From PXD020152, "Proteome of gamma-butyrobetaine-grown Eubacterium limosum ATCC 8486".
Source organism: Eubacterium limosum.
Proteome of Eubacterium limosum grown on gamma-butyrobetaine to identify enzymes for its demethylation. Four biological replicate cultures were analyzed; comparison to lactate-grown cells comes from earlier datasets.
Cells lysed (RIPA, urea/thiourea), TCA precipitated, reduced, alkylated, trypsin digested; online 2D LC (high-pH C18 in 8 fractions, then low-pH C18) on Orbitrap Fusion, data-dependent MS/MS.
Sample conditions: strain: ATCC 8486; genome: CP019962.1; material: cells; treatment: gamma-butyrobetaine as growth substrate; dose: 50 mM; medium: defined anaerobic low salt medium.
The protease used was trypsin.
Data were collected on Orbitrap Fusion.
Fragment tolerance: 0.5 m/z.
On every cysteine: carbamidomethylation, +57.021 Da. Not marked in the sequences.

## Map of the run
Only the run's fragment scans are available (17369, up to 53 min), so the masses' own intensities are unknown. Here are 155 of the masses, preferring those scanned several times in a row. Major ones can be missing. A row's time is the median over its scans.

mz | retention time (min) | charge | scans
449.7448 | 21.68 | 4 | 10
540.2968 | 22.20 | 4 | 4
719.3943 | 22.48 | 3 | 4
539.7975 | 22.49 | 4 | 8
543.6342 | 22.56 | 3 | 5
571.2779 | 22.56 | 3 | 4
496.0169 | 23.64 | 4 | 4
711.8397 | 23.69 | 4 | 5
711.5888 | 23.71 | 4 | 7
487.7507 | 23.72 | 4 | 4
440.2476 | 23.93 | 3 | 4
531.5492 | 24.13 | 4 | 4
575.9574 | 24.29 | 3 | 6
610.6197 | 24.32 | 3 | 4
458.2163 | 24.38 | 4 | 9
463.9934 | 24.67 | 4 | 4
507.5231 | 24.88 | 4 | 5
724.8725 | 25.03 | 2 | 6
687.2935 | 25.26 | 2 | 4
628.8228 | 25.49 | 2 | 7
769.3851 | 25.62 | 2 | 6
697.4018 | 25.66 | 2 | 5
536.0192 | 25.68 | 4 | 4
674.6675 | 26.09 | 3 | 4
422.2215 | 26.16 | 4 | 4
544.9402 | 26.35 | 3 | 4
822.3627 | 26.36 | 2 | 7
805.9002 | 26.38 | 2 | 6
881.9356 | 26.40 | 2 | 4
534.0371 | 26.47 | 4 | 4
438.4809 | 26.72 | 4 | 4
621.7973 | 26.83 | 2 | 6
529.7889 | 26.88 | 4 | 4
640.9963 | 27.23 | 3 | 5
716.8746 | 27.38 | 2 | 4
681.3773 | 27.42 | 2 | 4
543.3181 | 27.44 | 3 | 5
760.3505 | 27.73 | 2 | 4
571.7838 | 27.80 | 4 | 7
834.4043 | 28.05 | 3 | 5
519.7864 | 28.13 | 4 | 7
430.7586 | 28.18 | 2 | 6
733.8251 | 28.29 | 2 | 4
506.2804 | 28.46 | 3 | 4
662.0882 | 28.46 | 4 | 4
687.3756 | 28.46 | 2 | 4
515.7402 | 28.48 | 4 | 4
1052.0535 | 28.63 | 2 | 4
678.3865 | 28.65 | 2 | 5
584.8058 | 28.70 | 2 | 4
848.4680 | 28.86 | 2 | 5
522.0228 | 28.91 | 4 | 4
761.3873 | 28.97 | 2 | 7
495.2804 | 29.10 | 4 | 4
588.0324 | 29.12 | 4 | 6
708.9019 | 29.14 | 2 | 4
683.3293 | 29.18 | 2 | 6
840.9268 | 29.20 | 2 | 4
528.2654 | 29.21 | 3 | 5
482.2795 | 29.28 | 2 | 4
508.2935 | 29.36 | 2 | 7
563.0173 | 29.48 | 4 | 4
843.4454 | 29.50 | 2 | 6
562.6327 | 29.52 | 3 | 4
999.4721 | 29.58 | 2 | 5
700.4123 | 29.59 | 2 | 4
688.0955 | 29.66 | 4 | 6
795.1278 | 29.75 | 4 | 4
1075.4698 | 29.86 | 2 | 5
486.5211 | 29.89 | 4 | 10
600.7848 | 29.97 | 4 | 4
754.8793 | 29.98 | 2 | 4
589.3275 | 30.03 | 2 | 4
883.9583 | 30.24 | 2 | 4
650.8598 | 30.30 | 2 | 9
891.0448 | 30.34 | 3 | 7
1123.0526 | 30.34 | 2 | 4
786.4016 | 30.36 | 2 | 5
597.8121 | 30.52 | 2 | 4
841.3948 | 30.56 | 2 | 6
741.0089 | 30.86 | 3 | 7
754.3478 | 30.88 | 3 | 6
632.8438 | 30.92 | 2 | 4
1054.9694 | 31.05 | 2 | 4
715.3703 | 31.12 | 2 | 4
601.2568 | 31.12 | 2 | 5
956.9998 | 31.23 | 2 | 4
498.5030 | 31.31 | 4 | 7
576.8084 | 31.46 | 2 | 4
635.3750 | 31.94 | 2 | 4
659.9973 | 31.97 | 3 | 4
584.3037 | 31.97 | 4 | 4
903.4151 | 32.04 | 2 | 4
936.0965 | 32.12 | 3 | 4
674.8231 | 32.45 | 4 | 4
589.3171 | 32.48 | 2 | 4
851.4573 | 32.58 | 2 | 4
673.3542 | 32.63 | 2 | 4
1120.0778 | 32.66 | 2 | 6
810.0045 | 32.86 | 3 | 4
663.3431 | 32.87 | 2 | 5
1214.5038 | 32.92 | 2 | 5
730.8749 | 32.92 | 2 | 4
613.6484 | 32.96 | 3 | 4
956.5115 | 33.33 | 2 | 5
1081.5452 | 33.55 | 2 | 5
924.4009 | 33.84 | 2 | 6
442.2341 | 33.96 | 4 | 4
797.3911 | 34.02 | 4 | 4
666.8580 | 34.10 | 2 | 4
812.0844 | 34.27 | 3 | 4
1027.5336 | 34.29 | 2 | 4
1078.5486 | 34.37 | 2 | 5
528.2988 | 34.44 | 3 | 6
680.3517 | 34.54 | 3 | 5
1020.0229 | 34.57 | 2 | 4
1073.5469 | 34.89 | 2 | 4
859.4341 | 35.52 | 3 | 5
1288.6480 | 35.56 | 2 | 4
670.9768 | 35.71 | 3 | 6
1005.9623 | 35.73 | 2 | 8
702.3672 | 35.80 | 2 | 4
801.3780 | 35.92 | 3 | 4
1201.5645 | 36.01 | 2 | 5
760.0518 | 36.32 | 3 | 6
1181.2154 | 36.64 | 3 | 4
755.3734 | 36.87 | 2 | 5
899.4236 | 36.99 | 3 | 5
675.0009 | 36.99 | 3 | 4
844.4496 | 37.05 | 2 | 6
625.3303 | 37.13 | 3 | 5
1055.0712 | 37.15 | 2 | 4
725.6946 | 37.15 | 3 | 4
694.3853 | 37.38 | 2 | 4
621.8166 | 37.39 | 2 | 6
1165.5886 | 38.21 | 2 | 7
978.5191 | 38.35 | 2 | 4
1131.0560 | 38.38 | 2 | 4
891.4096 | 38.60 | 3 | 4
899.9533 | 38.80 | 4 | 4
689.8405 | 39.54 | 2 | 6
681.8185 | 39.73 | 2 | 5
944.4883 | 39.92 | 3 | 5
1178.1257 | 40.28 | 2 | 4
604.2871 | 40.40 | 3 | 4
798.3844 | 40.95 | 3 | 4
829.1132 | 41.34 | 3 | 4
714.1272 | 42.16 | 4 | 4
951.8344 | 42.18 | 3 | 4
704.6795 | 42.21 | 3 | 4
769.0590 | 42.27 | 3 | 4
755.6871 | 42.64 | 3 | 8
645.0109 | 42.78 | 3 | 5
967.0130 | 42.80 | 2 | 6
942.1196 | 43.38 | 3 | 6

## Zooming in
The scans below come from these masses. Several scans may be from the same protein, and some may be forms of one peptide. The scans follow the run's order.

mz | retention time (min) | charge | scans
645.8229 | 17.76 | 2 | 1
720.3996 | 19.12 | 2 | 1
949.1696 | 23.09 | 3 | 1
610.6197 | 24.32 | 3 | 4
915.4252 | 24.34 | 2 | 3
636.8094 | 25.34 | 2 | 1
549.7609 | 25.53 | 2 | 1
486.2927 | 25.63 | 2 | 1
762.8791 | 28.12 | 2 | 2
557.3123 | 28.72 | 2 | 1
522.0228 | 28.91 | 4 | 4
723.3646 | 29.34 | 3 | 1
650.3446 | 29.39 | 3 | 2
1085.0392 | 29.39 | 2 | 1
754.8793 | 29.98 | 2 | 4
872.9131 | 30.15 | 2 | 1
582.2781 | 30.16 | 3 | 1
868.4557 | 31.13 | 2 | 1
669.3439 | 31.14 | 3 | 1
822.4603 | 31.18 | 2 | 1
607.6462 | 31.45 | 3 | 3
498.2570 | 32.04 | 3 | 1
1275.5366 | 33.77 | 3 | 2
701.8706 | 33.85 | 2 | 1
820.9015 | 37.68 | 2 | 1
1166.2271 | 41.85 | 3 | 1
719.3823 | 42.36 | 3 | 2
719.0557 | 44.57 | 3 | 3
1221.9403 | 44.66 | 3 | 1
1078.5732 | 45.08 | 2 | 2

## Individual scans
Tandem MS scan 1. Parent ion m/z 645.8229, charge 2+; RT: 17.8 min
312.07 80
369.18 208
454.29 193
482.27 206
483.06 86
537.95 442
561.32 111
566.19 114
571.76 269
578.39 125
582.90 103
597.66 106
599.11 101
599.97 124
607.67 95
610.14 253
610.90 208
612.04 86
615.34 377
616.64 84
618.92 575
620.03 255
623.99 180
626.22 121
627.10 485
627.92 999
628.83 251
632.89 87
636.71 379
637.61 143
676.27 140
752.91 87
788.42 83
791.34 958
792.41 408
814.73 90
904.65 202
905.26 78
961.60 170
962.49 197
Candidate: ESLGIDDCLLR, 99%
Source protein: Cystathionine gamma-synthase (B2M23_08265, A0AAC9QTQ4)
Peak labels:
mz,ion
561.32,y4+
676.27,y5+
791.34,y6+
904.65,y7+
961.60,y8+
537.95,y9++
615.34,b6+
312.07,b3-H2O+
369.18,b4-H2O+
482.27,b5-H2O+
636.71,p-H2O++
792.41,y6+ isotope

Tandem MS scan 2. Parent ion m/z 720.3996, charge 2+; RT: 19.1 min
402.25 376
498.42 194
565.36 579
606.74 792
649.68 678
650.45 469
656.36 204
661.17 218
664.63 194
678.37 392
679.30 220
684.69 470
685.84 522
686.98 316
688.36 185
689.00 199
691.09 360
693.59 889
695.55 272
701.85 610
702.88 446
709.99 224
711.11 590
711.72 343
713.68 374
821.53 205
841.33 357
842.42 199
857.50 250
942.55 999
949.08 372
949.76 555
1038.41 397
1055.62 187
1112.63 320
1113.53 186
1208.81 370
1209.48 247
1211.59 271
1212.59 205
Candidate: none found

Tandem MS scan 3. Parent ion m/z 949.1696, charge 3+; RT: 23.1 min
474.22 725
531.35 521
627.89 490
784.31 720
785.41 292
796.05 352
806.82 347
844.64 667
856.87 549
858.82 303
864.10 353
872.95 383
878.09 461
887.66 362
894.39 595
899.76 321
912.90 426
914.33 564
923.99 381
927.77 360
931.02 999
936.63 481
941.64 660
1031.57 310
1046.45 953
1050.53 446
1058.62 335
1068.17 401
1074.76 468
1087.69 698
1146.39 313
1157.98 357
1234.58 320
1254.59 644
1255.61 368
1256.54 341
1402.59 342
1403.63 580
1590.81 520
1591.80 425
Candidate: AEIEEVLDFSTSVGLPVTLAEIGLDAR isolated at M+1, 90%
Source protein: Glycerol dehydrogenase (dhaD_2, A0A6N3GCF8)
Peak labels:
mz,ion
474.22,y4+
531.35,y5+
1058.62,y10+
1254.59,y12+
856.87,y17++
899.76,y18++
1087.69,y21++
784.31,b7+
1046.45,b9+
1234.58,b11+
1590.81,b15+
796.05,b15++
894.39,b17++
1157.98,b22++
844.64,b16++ or y8+
785.41,b7+ isotope
1255.61,y12+ isotope
1591.80,b15+ isotope

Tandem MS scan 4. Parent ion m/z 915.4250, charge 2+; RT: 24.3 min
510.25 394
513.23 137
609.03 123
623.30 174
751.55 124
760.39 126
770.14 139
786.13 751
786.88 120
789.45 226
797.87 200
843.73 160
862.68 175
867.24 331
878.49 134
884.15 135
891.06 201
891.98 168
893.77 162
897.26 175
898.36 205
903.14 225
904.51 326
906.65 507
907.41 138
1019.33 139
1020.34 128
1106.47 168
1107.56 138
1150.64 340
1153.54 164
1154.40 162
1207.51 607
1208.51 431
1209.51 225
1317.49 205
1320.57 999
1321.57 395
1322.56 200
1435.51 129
Candidate: SGDHIITSDDLYGGSHR, 99%
Source protein: Cystathionine gamma-synthase (B2M23_08265, A0AAC9QTQ4)
Peak labels:
mz,ion
513.23,y5+
789.45,y7+
904.51,y8+
1019.33,y9+
1106.47,y10+
1207.51,y11+
1320.57,y12+
786.13,y14++
510.25,b5+
623.30,b6+
1317.49,b12+
898.36,a9+
906.65,p-H2O++
1107.56,y10+ isotope
1208.51,y11+ isotope
1321.57,y12+ isotope

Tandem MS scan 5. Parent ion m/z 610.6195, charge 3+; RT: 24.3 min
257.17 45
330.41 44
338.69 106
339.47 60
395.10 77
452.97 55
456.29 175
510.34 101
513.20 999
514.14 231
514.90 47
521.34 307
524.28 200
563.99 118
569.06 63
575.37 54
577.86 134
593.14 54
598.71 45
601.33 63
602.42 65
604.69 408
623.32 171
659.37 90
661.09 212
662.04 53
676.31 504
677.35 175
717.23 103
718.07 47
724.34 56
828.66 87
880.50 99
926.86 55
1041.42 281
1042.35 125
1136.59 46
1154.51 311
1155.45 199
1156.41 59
Candidate: SGDHIITSDDLYGGSHR, 99%
Source protein: Cystathionine gamma-synthase (B2M23_08265, A0AAC9QTQ4)
Peak labels:
mz,ion
456.29,y4+
513.20,y5+
257.17,y5++
676.31,y6+
338.69,y6++
395.10,y7++
452.97,y8++
661.09,y12++
717.23,y13++
524.28,y14+++
623.32,b6+
724.34,b7+
1041.42,b10+
521.34,b10++
1154.51,b11+
577.86,b11++
828.66,b16++
1136.59,b11-H2O+
510.34,y9++ or b5+
659.37,b12++ or y6-NH3+
514.14,y5+ isotope
677.35,y6+ isotope
1042.35,b10+ isotope
1155.45,b11+ isotope

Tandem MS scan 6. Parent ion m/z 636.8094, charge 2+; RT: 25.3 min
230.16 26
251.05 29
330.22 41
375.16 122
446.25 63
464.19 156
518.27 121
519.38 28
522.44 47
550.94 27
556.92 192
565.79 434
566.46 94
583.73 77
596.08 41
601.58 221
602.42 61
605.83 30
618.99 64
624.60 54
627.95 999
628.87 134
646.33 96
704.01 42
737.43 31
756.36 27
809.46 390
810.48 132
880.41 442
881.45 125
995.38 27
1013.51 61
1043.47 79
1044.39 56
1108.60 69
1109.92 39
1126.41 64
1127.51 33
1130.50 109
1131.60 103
Candidate: AASYAYQEELK, 99%
Source protein: Iron ABC transporter substrate-binding protein (PTZ04_09190, A0ABT5UNB2)
Peak labels:
mz,ion
518.27,y4+
646.33,y5+
809.46,y6+
880.41,y7+
1043.47,y8+
522.44,y8++
1130.50,y9+
565.79,y9++
601.58,y10++
230.16,b3+
464.19,b5+
1013.51,b9+
1126.41,b10+
556.92,y9-H2O++
375.16,b4-H2O+
446.25,b5-H2O+
737.43,b7-H2O+
995.38,b9-H2O+
1108.60,b10-H2O+
627.95,p-H2O++
519.38,y4+ isotope
810.48,y6+ isotope
881.45,y7+ isotope
1044.39,y8+ isotope
1127.51,b10+ isotope

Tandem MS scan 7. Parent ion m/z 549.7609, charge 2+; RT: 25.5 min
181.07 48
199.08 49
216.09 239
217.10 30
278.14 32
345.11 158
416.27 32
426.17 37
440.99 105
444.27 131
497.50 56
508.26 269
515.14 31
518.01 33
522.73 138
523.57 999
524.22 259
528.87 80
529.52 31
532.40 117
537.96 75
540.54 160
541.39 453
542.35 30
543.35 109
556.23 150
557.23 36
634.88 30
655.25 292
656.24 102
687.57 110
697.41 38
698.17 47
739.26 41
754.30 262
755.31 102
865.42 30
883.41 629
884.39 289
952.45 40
Candidate: SQEVVDYMK, 99%
Source protein: Iron ABC transporter substrate-binding protein (PTZ04_09190, A0ABT5UNB2)
Peak labels:
mz,ion
278.14,y2+
556.23,y4+
655.25,y5+
754.30,y6+
883.41,y7+
216.09,b2+
345.11,b3+
444.27,b4+
543.35,b5+
952.45,b8+
865.42,y7-H2O+
199.08,b2-NH3+
426.17,b4-H2O+
416.27,a4+
540.54,p-H2O++
557.23,y4+ isotope
656.24,y5+ isotope
755.31,y6+ isotope
884.39,y7+ isotope

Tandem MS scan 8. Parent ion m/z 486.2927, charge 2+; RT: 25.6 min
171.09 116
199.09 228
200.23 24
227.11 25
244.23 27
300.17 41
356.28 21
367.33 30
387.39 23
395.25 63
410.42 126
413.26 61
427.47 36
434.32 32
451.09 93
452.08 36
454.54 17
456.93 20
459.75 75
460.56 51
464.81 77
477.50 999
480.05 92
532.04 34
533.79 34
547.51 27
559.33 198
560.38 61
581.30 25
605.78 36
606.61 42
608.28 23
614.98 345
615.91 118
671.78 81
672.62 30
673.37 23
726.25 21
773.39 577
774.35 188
Candidate: VVTIPSEVK, 99%
Source protein: Iron ABC transporter substrate-binding protein (PTZ04_09190, A0ABT5UNB2)
Peak labels:
mz,ion
559.33,y5+
773.39,y7+
387.39,y7++
199.09,b2+
300.17,b3+
413.26,b4+
726.25,b7+
395.25,b4-H2O+
171.09,a2+
477.50,p-H2O++
560.38,y5+ isotope
774.35,y7+ isotope

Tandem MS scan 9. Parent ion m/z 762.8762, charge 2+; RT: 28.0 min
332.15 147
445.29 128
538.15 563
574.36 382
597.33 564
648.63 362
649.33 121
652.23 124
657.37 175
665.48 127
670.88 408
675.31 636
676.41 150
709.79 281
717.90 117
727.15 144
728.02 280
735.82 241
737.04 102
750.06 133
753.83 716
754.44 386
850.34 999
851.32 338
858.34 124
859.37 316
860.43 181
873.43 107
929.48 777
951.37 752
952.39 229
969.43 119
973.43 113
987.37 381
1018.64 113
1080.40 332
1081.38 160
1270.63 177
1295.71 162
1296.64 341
Candidate: AIFIETPTNPM[Oxidation]M[Oxidation]K, 99%
Source protein: Cystathionine gamma-synthase (B2M23_08265, A0AAC9QTQ4)
Peak labels:
mz,ion
538.15,y4+
652.23,y5+
850.34,y7+
951.37,y8+
1080.40,y9+
597.33,y10++
670.88,y11++
332.15,b3+
445.29,b4+
574.36,b5+
675.31,b6+
873.43,b8+
987.37,b9+
657.37,b6-H2O+
969.43,b9-H2O+
753.83,p-H2O++
676.41,b6+ isotope
851.32,y7+ isotope
952.39,y8+ isotope
1081.38,y9+ isotope

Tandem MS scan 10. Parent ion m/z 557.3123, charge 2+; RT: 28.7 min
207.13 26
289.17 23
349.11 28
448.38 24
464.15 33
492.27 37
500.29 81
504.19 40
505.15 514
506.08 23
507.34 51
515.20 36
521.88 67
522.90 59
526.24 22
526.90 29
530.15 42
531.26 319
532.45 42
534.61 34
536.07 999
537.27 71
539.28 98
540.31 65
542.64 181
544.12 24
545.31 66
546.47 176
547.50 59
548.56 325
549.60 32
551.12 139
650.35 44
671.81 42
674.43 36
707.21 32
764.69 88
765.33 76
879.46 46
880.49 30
Candidate: NPDLILVDSK, 99%
Source protein: Glycerol dehydrogenase (dhaD_2, A0A6N3GCF8)
Peak labels:
mz,ion
349.11,y3+
448.38,y4+
674.43,y6+
500.29,y9++
765.33,b7+
548.56,p-H2O++

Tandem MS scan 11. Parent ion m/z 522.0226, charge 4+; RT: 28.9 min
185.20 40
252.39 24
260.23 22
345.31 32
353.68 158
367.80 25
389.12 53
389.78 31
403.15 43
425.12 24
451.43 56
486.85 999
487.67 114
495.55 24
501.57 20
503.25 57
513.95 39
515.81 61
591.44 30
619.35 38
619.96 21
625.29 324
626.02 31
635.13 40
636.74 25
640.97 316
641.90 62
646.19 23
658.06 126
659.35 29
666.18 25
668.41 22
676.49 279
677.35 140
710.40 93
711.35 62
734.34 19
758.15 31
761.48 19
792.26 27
Candidate: LVKDDYAVRPDFYNELK, 99%
Source protein: Iron ABC transporter substrate-binding protein (PTZ04_09190, A0ABT5UNB2)
Peak labels:
mz,ion
260.23,y2+
503.25,y4+
591.44,y9++
640.97,y10++
676.49,y11++
758.15,y12++
625.29,y15+++
658.06,y16+++
734.34,b6+
710.40,b12++
185.20,a2+

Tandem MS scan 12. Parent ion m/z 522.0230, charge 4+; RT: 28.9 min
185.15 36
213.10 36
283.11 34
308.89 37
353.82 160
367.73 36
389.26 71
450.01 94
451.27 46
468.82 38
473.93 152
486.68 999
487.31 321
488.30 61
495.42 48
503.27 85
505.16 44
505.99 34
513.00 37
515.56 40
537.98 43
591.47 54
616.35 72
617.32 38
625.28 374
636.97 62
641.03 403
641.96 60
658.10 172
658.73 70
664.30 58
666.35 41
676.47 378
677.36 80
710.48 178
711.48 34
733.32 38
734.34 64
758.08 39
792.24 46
Same precursor as scan 11 and at about the same time. Recurring here: that scan's b12++, y4+, y9++, y10++, y11++, y12++, y15+++ and y16+++.
Candidate: LVKDDYAVRPDFYNELK, 99%
Source protein: Iron ABC transporter substrate-binding protein (PTZ04_09190, A0ABT5UNB2)
Peak labels:
mz,ion
389.26,y3+
503.27,y4+
666.35,y5+
591.47,y9++
641.03,y10++
676.47,y11++
758.08,y12++
625.28,y15+++
658.10,y16+++
213.10,b2+
734.34,b6+
636.97,b11++
710.48,b12++
473.93,b12+++
185.15,a2+

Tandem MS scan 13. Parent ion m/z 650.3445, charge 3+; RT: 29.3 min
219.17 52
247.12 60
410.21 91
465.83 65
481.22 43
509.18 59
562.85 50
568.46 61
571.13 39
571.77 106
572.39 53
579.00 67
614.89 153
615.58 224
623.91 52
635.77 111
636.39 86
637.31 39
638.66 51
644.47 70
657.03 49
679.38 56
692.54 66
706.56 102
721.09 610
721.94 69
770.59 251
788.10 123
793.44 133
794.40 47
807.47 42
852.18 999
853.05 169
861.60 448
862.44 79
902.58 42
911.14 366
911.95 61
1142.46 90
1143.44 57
Candidate: none found

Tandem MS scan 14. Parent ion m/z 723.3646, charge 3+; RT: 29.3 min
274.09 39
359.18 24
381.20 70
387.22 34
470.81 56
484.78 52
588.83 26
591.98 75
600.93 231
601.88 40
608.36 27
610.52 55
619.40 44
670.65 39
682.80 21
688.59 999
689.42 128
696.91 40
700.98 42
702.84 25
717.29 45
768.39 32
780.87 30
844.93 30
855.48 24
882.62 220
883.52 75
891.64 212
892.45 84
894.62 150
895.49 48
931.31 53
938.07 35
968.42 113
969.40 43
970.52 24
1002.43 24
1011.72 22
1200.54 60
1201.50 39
Candidate: TGDIPQDKIPTAYCGAVSFK, 99%
Source protein: Iron ABC transporter substrate-binding protein (PTZ04_09190, A0ABT5UNB2)
Peak labels:
mz,ion
381.20,y3+
608.36,y6+
768.39,y7+
931.31,y8+
1002.43,y9+
1200.54,y11+
600.93,y11++
891.64,y16++
274.09,b3+
387.22,b4+
855.48,b8+
968.42,b9+
484.78,b9++
619.40,b12++
700.98,b13++
780.87,b14++
844.93,b16++
894.62,b17++
938.07,b18++
882.62,y16-H2O++
359.18,a4+
969.40,b9+ isotope
1201.50,y11+ isotope

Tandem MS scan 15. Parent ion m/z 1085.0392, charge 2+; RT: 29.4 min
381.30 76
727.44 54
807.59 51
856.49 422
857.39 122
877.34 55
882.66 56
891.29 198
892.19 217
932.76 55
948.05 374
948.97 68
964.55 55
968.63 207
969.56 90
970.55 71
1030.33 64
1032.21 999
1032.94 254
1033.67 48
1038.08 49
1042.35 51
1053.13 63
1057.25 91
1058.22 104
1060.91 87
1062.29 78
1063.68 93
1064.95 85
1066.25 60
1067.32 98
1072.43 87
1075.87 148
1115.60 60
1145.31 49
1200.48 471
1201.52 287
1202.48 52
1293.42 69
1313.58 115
Candidate: TGDIPQDKIPTAYCGAVSFK isolated at M+1, 90%
Source protein: Iron ABC transporter substrate-binding protein (PTZ04_09190, A0ABT5UNB2)
Peak labels:
mz,ion
381.30,y3+
1200.48,y11+
1313.58,y12+
891.29,y16++
948.05,y17++
727.44,b7+
968.63,b9+
1075.87,p-H2O++
969.56,b9+ isotope
1201.52,y11+ isotope

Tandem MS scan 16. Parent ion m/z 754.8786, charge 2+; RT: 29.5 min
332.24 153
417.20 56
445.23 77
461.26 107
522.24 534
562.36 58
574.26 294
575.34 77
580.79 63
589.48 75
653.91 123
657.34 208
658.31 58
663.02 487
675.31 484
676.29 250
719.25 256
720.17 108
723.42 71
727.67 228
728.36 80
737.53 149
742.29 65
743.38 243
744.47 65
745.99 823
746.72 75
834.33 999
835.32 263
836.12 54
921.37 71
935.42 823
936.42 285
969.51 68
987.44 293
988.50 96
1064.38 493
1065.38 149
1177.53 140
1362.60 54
Against scan 9, this peptide measures about 16.00 Da lighter. Recurring here: that scan's b3+, b4+, b5+, b6+ and b9+. Shifted by that mass, divided by the ion's charge: scan 9's y4+ to 522.24, y7+ to 834.33, y8+ to 935.42, y9+ to 1064.38, y10++ to 589.48.
Candidate: AIFIETPTNPM[Oxidation]MK, 50% or AIFIETPTNPMM[Oxidation]K, 45%
Source protein: Cystathionine gamma-synthase (B2M23_08265, A0AAC9QTQ4)
Peak labels for the leading candidate:
mz,ion
522.24,y4+
834.33,y7+
935.42,y8+
1064.38,y9+
1177.53,y10+
589.48,y10++
663.02,y11++
332.24,b3+
445.23,b4+
574.26,b5+
675.31,b6+
987.44,b9+
1362.60,b12+
653.91,y11-H2O++
657.34,b6-H2O+
969.51,b9-H2O+
417.20,a4+
719.25,y6-H2O+ or y12++
745.99,p-H2O++
575.34,b5+ isotope
676.29,b6+ isotope
835.32,y7+ isotope
936.42,y8+ isotope
988.50,b9+ isotope
1065.38,y9+ isotope

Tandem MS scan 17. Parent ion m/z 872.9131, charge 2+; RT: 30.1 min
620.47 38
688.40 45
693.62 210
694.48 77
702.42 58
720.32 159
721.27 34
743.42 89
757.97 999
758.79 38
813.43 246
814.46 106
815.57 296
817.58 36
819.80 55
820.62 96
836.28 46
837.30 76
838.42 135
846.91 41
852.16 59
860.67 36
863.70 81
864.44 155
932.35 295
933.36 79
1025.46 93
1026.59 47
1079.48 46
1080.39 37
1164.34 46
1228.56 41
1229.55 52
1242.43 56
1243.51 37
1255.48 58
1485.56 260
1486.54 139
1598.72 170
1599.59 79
Candidate: DDYAVRPDFYNELK, 99%
Source protein: Iron ABC transporter substrate-binding protein (PTZ04_09190, A0ABT5UNB2)
Peak labels:
mz,ion
813.43,y6+
1025.46,y8+
757.97,y12++
815.57,y13++
720.32,b6+
932.35,b8+
1079.48,b9+
1242.43,b10+
1485.56,b12+
743.42,b12++
1598.72,b13+
702.42,b6-H2O+
863.70,p-H2O++
721.27,b6+ isotope
814.46,y6+ isotope
933.36,b8+ isotope
1026.59,y8+ isotope
1080.39,b9+ isotope
1243.51,b10+ isotope
1486.54,b12+ isotope
1599.59,b13+ isotope

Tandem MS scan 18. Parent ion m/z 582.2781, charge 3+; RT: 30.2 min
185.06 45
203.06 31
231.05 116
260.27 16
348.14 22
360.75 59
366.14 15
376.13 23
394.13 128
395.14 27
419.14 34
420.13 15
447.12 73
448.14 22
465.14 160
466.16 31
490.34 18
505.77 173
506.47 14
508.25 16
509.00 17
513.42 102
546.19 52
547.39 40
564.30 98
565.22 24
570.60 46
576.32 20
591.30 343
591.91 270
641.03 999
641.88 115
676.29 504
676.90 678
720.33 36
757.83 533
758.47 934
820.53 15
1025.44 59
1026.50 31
The same neutral mass as scan 17, in a different charge state and at about the same time. Recurring here: scan 17's b6+, y8+ and y12++.
Candidate: DDYAVRPDFYNELK, 90%
Source protein: Iron ABC transporter substrate-binding protein (PTZ04_09190, A0ABT5UNB2)
Peak labels:
mz,ion
260.27,y2+
1025.44,y8+
513.42,y8++
591.30,y9++
641.03,y10++
676.29,y11++
757.83,y12++
505.77,y12+++
231.05,b2+
394.13,b3+
465.14,b4+
564.30,b5+
720.33,b6+
360.75,b6++
376.13,b3-H2O+
447.12,b4-H2O+
546.19,b5-H2O+
203.06,a2+
366.14,a3+
576.32,p-H2O+++
395.14,b3+ isotope
448.14,b4-H2O+ isotope
466.16,b4+ isotope
565.22,b5+ isotope
1026.50,y8+ isotope

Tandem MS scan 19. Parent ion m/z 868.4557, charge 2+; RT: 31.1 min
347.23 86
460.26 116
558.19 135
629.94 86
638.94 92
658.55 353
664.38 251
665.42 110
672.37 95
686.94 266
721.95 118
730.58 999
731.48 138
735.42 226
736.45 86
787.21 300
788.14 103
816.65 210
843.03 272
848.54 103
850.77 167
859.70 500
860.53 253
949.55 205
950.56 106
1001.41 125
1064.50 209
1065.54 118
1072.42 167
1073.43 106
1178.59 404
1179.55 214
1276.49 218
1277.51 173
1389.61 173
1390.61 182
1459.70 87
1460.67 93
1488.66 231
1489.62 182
Candidate: YLSGHNDTLAGFLVTK, 99%
Source protein: Cystathionine gamma-synthase (B2M23_08265, A0AAC9QTQ4)
Peak labels:
mz,ion
347.23,y3+
460.26,y4+
664.38,y6+
735.42,y7+
848.54,y8+
949.55,y9+
1064.50,y10+
1178.59,y11+
658.55,y12++
686.94,y13++
1459.70,y14+
730.58,y14++
558.19,b5+
672.37,b6+
787.21,b7+
1001.41,b9+
1072.42,b10+
1276.49,b12+
638.94,b12++
1389.61,b13+
1488.66,b14+
1460.67,a14+
859.70,p-H2O++
665.42,y6+ isotope
736.45,y7+ isotope
788.14,b7+ isotope
950.56,y9+ isotope
1065.54,y10+ isotope
1073.43,b10+ isotope
1179.55,y11+ isotope
1277.51,b12+ isotope
1390.61,b13+ isotope
1489.62,b14+ isotope

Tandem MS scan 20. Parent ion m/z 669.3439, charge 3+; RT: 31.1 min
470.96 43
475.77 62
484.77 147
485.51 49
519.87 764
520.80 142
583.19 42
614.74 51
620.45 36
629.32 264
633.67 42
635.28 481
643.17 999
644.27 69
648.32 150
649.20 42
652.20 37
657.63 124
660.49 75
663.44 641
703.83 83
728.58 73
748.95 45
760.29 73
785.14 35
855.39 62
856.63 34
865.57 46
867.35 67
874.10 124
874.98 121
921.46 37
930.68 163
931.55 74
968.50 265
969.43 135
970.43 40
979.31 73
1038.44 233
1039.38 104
Candidate: KLPVIGDSGTPYEEELMK, 99%
Source protein: Iron ABC transporter substrate-binding protein (PTZ04_09190, A0ABT5UNB2)
Peak labels:
mz,ion
1038.44,y8+
867.35,b9+
968.50,b10+
484.77,b10++
614.74,b12++
760.29,y6-H2O+
874.10,y16-H2O++
519.87,y8++ or y4+
930.68,b17++ or y17-H2O++
663.44,p-H2O+++
969.43,b10+ isotope
1039.38,y8+ isotope

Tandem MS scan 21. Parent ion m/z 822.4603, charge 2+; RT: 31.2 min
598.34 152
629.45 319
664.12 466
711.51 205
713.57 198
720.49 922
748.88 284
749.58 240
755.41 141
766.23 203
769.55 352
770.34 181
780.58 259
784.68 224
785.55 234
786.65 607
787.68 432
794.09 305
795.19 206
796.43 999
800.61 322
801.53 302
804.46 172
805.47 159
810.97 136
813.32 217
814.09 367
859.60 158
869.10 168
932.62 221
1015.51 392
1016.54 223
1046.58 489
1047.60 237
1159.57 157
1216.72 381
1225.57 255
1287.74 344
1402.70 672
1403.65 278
Candidate: LKDAGLNFRPITLGE, 99%
Source protein: Iron ABC transporter substrate-binding protein (PTZ04_09190, A0ABT5UNB2)
Peak labels:
mz,ion
629.45,y6+
785.55,y7+
932.62,y8+
1046.58,y9+
1159.57,y10+
1216.72,y11+
1287.74,y12+
1402.70,y13+
766.23,y14++
598.34,b6+
859.60,b8+
1015.51,b9+
1225.57,b11+
664.12,b12++
720.49,b13++
813.32,p-H2O++
1016.54,b9+ isotope
1047.60,y9+ isotope
1403.65,y13+ isotope

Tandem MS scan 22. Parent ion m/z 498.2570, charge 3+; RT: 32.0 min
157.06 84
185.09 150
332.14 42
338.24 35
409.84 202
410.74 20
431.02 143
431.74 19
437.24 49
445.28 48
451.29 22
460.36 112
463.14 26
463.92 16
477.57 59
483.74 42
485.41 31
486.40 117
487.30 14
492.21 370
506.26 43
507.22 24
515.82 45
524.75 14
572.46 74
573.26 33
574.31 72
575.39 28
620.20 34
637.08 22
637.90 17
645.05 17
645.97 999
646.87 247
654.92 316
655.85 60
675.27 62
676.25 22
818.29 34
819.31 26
Compared with scan 9, this peptide measures about 31.99 Da lighter. Recurring here: scan 9's b3+, b4+, b5+ and b6+. Shifted by that mass, divided by the ion's charge: that scan's y4+ to 506.26, y5+ to 620.20, y7+ to 818.29, y11++ to 654.92.
Candidate: AIFIETPTNPMMK, 99%
Source protein: Cystathionine gamma-synthase (B2M23_08265, A0AAC9QTQ4)
Peak labels:
mz,ion
506.26,y4+
620.20,y5+
818.29,y7+
409.84,y7++
460.36,y8++
654.92,y11++
185.09,b2+
332.14,b3+
445.28,b4+
574.31,b5+
675.27,b6+
338.24,b6++
437.24,b8++
451.29,y8-H2O++
515.82,y9-H2O++
645.97,y11-H2O++
157.06,a2+
492.21,p-H2O+++
575.39,b5+ isotope
676.25,b6+ isotope

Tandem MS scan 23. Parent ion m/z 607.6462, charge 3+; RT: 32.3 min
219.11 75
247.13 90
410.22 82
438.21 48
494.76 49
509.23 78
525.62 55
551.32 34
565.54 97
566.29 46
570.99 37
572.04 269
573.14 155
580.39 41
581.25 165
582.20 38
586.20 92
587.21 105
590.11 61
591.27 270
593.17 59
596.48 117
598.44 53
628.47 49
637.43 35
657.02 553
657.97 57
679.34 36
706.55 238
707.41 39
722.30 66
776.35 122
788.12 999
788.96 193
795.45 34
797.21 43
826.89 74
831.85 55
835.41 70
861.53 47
Candidate: VFYVGLPDHPDYALSK, 99%
Source protein: Cystathionine gamma-synthase (B2M23_08265, A0AAC9QTQ4)
Peak labels:
mz,ion
581.25,y5+
572.04,y10++
628.47,y11++
657.02,y12++
706.55,y13++
788.12,y14++
861.53,y15++
247.13,b2+
410.22,b3+
509.23,b4+
566.29,b5+
776.35,b7+
219.11,a2+
582.20,y5+ isotope

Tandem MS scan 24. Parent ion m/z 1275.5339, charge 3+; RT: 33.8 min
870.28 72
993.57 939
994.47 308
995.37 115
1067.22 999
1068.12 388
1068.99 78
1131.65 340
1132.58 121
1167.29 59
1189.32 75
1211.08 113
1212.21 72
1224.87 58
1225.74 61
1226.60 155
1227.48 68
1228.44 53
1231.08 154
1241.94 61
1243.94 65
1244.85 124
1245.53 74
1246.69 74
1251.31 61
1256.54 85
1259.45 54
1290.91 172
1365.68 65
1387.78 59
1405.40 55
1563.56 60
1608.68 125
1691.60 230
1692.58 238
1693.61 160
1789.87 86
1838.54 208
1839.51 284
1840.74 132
Candidate: no confident match

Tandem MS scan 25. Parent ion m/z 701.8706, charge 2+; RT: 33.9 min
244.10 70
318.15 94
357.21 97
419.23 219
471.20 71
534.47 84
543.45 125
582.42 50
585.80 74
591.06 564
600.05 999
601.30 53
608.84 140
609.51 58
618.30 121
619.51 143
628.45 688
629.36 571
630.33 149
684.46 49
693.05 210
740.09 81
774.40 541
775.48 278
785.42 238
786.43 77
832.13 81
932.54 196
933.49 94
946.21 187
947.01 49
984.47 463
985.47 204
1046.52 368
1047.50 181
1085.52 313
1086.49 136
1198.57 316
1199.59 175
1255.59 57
Compared with scan 21, this peptide measures about 241.18 Da lighter. Recurring here: that scan's y6+, y7+, y8+ and y9+. Shifted by that mass, divided by the ion's charge: scan 21's b6+ to 357.21 (b4+ here), b8+ to 618.30 (b6+ here), b9+ to 774.40 (b7+ here), b11+ to 984.47 (b9+ here), b12++ to 543.45 (b10++ here).
Candidate: DAGLNFRPITLGE, 99%
Source protein: Iron ABC transporter substrate-binding protein (PTZ04_09190, A0ABT5UNB2)
Peak labels:
mz,ion
318.15,y3+
419.23,y4+
629.36,y6+
785.42,y7+
932.54,y8+
1046.52,y9+
608.84,y11++
244.10,b3+
357.21,b4+
471.20,b5+
618.30,b6+
774.40,b7+
984.47,b9+
1085.52,b10+
543.45,b10++
1198.57,b11+
1255.59,b12+
628.45,b12++
600.05,b11++ or y11-H2O++
693.05,p-H2O++
630.33,y6+ isotope
775.48,b7+ isotope
786.43,y7+ isotope
933.49,y8+ isotope
985.47,b9+ isotope
1047.50,y9+ isotope
1086.49,b10+ isotope
1199.59,b11+ isotope

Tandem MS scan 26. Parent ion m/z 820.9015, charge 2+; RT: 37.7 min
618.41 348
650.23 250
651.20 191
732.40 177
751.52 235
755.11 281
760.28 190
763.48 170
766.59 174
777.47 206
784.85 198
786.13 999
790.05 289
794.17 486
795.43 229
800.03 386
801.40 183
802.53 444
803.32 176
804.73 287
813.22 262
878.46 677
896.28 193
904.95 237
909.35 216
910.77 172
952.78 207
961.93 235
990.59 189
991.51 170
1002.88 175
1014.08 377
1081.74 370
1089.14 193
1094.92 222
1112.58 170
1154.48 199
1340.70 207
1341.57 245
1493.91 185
Candidate: WNADYLFLDAGN[Deamidated]LK, 70%
Source protein: Iron ABC transporter substrate-binding protein (PTZ04_09190, A0ABT5UNB2), if the peptide is right
Peak labels:
mz,ion
618.41,y6+
878.46,y8+
991.51,y9+
1154.48,y10+
1340.70,y12+
650.23,b5+
763.48,b6+

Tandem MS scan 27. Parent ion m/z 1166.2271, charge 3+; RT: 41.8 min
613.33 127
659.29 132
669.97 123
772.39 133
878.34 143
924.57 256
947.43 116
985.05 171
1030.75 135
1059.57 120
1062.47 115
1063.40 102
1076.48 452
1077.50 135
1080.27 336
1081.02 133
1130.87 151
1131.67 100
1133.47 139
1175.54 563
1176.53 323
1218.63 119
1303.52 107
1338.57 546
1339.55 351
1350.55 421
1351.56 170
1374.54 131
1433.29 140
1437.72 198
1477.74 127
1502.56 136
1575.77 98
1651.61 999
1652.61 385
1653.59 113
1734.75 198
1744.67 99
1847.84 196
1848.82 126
Candidate: FN[Deamidated]GTNTELALANAYYVGCVVYPEAFADVDIAK, 40% or FNGTN[Deamidated]TELALANAYYVGCVVYPEAFADVDIAK, 5%
Source protein: Iron ABC transporter substrate-binding protein (PTZ04_09190, A0ABT5UNB2), if the peptide is right
Peak labels for the leading candidate:
mz,ion
1175.54,y11+
1338.57,y12+
669.97,y12++
1437.72,y13+
1062.47,b10+
1133.47,b11+
1030.75,b19++
1080.27,b20++
1374.54,b25-H2O++
878.34,b8+ or y8+
1176.53,y11+ isotope
1339.55,y12+ isotope

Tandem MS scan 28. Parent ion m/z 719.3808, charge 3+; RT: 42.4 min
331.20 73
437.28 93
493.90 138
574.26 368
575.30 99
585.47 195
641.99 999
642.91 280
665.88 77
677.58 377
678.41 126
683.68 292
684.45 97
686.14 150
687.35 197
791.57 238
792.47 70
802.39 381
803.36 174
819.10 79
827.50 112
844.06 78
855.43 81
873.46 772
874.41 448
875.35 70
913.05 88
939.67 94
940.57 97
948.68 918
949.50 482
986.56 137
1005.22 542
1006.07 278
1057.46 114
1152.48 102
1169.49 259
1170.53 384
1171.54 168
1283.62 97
Candidate: LSVGLEDIN[Deamidated]DLIADLDQALK, 80%
Source protein: Cystathionine gamma-synthase (B2M23_08265, A0AAC9QTQ4), if the peptide is right
Peak labels:
mz,ion
331.20,y3+
574.26,y5+
687.35,y6+
802.39,y7+
873.46,y8+
437.28,y8++
986.56,y9+
493.90,y9++
844.06,y15++
827.50,b8+
1057.46,b10+
1170.53,b11+
1283.62,b12+
677.58,b13++
948.68,b18++
1005.22,b19++
855.43,y8-H2O+
1152.48,b11-H2O+
575.30,y5+ isotope
803.36,y7+ isotope
874.41,y8+ isotope
1171.54,b11+ isotope

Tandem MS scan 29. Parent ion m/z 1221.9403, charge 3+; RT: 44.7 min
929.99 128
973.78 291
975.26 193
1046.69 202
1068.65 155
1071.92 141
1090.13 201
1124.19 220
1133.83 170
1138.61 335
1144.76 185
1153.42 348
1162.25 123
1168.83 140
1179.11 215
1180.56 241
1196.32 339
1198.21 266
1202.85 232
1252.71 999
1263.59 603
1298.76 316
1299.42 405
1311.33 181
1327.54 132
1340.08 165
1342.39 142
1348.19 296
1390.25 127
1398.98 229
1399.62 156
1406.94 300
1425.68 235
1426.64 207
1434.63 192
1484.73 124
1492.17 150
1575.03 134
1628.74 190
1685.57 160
Candidate: EHLEETIASLEHGNEALAFSSGMAAVTALFELFK isolated at M+1, 75% or EHLEETIASLEHGN[Deamidated]EALAFSSGMAAVTALFELFK, 15%
Source protein: Cystathionine gamma-synthase (B2M23_08265, A0AAC9QTQ4)
Peak labels for the leading candidate:
mz,ion
1138.61,y10+
1484.73,y14+
1327.54,y25++
1252.71,b11+
1046.69,b19++
1090.13,b20++
1133.83,b21++
1162.25,b22++
1298.76,b25++
1348.19,b26++
1398.98,b27++
1434.63,b28++
1628.74,b31++
1685.57,b32++

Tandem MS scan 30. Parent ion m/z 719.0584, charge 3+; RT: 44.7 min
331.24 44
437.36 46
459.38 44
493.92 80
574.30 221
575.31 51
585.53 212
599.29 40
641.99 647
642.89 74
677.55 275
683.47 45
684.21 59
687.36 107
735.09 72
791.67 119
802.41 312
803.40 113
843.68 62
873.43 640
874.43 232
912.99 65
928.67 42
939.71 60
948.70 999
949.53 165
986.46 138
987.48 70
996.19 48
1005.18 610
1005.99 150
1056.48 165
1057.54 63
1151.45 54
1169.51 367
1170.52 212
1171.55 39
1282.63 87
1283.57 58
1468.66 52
Candidate: LSVGLEDINDLIADLDQALK, 99%
Source protein: Cystathionine gamma-synthase (B2M23_08265, A0AAC9QTQ4)
Peak labels:
mz,ion
331.24,y3+
459.38,y4+
574.30,y5+
687.36,y6+
802.41,y7+
873.43,y8+
437.36,y8++
986.46,y9+
493.92,y9++
843.68,y15++
928.67,y17++
599.29,b6+
1056.48,b10+
1169.51,b11+
585.53,b11++
1282.63,b12+
641.99,b12++
677.55,b13++
1468.66,b14+
735.09,b14++
791.67,b15++
912.99,b17++
948.70,b18++
1005.18,b19++
996.19,b19-H2O++
575.31,y5+ isotope
803.40,y7+ isotope
874.43,y8+ isotope
987.48,y9+ isotope
1057.54,b10+ isotope
1170.52,b11+ isotope
1283.57,b12+ isotope

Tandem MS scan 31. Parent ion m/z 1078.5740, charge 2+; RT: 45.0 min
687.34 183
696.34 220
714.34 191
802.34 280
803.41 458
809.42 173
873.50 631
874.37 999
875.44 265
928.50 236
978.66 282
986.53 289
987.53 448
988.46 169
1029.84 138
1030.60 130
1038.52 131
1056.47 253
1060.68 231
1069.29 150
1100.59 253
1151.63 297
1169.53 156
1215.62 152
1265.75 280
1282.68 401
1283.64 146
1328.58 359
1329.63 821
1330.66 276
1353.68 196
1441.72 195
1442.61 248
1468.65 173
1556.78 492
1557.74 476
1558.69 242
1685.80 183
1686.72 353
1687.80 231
Against scan 30, this peptide measures about 0.98 Da heavier. Recurring here: that scan's b10+, b11+, b12+ and b14+.
Candidate: LSVGLEDINDLIADLDQ[Deamidated]ALK, 90%
Source protein: Cystathionine gamma-synthase (B2M23_08265, A0AAC9QTQ4)
Peak labels:
mz,ion
803.41,y7+
874.37,y8+
987.53,y9+
1100.59,y10+
1215.62,y11+
1329.63,y12+
1442.61,y13+
1557.74,y14+
1686.72,y15+
978.66,y18++
714.34,b7+
1056.47,b10+
1169.53,b11+
1282.68,b12+
1353.68,b13+
1468.65,b14+
696.34,b7-H2O+
809.42,b8-H2O+
1038.52,b10-H2O+
1151.63,b11-H2O+
875.44,y8+ isotope
988.46,y9+ isotope
1283.64,b12+ isotope
1330.66,y12+ isotope
1558.69,y14+ isotope
1687.80,y15+ isotope

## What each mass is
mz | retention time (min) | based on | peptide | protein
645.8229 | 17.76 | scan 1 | ESLGIDDCLLR | Cystathionine gamma-synthase (A0AAC9QTQ4)
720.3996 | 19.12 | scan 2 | unlabelled | -
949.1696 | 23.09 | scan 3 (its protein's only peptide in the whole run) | AEIEEVLDFSTSVGLPVTLAEIGLDAR isolated at M+1 | Glycerol dehydrogenase (A0A6N3GCF8) (rests on one peptide)
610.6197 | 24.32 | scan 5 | SGDHIITSDDLYGGSHR | Cystathionine gamma-synthase (A0AAC9QTQ4)
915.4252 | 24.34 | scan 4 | SGDHIITSDDLYGGSHR | Cystathionine gamma-synthase (A0AAC9QTQ4)
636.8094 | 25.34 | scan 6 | AASYAYQEELK | Iron ABC transporter substrate-binding protein (A0ABT5UNB2)
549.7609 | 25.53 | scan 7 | SQEVVDYMK | Iron ABC transporter substrate-binding protein (A0ABT5UNB2)
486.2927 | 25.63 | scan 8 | VVTIPSEVK | Iron ABC transporter substrate-binding protein (A0ABT5UNB2)
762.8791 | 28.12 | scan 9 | AIFIETPTNPM[Oxidation]M[Oxidation]K | Cystathionine gamma-synthase (A0AAC9QTQ4)
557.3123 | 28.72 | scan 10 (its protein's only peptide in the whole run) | NPDLILVDSK | Glycerol dehydrogenase (A0A6N3GCF8) (rests on one peptide)
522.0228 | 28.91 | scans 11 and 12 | LVKDDYAVRPDFYNELK | Iron ABC transporter substrate-binding protein (A0ABT5UNB2)
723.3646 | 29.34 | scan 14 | TGDIPQDKIPTAYCGAVSFK | Iron ABC transporter substrate-binding protein (A0ABT5UNB2)
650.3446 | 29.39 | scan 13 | unlabelled | -
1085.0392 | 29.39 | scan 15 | TGDIPQDKIPTAYCGAVSFK isolated at M+1 | Iron ABC transporter substrate-binding protein (A0ABT5UNB2)
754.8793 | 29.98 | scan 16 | AIFIETPTNPM[Oxidation]MK (site uncertain) | Cystathionine gamma-synthase (A0AAC9QTQ4)
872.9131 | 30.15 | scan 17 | DDYAVRPDFYNELK | Iron ABC transporter substrate-binding protein (A0ABT5UNB2)
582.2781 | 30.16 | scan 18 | DDYAVRPDFYNELK | Iron ABC transporter substrate-binding protein (A0ABT5UNB2)
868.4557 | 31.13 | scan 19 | YLSGHNDTLAGFLVTK | Cystathionine gamma-synthase (A0AAC9QTQ4)
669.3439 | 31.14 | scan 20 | KLPVIGDSGTPYEEELMK | Iron ABC transporter substrate-binding protein (A0ABT5UNB2)
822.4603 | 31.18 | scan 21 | LKDAGLNFRPITLGE | Iron ABC transporter substrate-binding protein (A0ABT5UNB2)
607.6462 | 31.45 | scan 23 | VFYVGLPDHPDYALSK | Cystathionine gamma-synthase (A0AAC9QTQ4)
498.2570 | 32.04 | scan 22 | AIFIETPTNPMMK | Cystathionine gamma-synthase (A0AAC9QTQ4)
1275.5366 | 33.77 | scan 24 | unlabelled | -
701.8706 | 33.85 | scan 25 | DAGLNFRPITLGE | Iron ABC transporter substrate-binding protein (A0ABT5UNB2)
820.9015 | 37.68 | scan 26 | WNADYLFLDAGN[Deamidated]LK (uncertain) | Iron ABC transporter substrate-binding protein (A0ABT5UNB2), if the peptide is right
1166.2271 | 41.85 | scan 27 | FN[Deamidated]GTNTELALANAYYVGCVVYPEAFADVDIAK (only a guess) | Iron ABC transporter substrate-binding protein (A0ABT5UNB2), if the peptide is right
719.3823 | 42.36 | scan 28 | LSVGLEDIN[Deamidated]DLIADLDQALK (uncertain) | Cystathionine gamma-synthase (A0AAC9QTQ4), if the peptide is right
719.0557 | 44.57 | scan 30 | LSVGLEDINDLIADLDQALK | Cystathionine gamma-synthase (A0AAC9QTQ4)
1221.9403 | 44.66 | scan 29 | EHLEETIASLEHGNEALAFSSGMAAVTALFELFK isolated at M+1 (uncertain) | Cystathionine gamma-synthase (A0AAC9QTQ4)
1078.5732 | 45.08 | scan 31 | LSVGLEDINDLIADLDQ[Deamidated]ALK | Cystathionine gamma-synthase (A0AAC9QTQ4)

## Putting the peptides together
- Scans 1, 4, 5, 9, 16, 19, 22, 23, 29, 30 and 31: 7 peptides of Cystathionine gamma-synthase (B2M23_08265, A0AAC9QTQ4). These scans cover residues 53-103, 137-149, 196-211, 272-287 and 347-377 of its 377 residues. Scan 28 may belong here too.
- Scans 3 and 10: 2 peptides of Glycerol dehydrogenase (dhaD_2, A0A6N3GCF8). These scans cover residues 150-159 and 297-323 of its 376 residues.
- Scans 6, 7, 8, 11, 12, 14, 15, 17, 18, 20, 21 and 25: 9 peptides of Iron ABC transporter substrate-binding protein (PTZ04_09190, A0ABT5UNB2). These scans cover residues 47-55, 92-120, 177-185, 195-214, 271-287 and 351-365 of its 365 residues. Scans 26 and 27 may belong here too.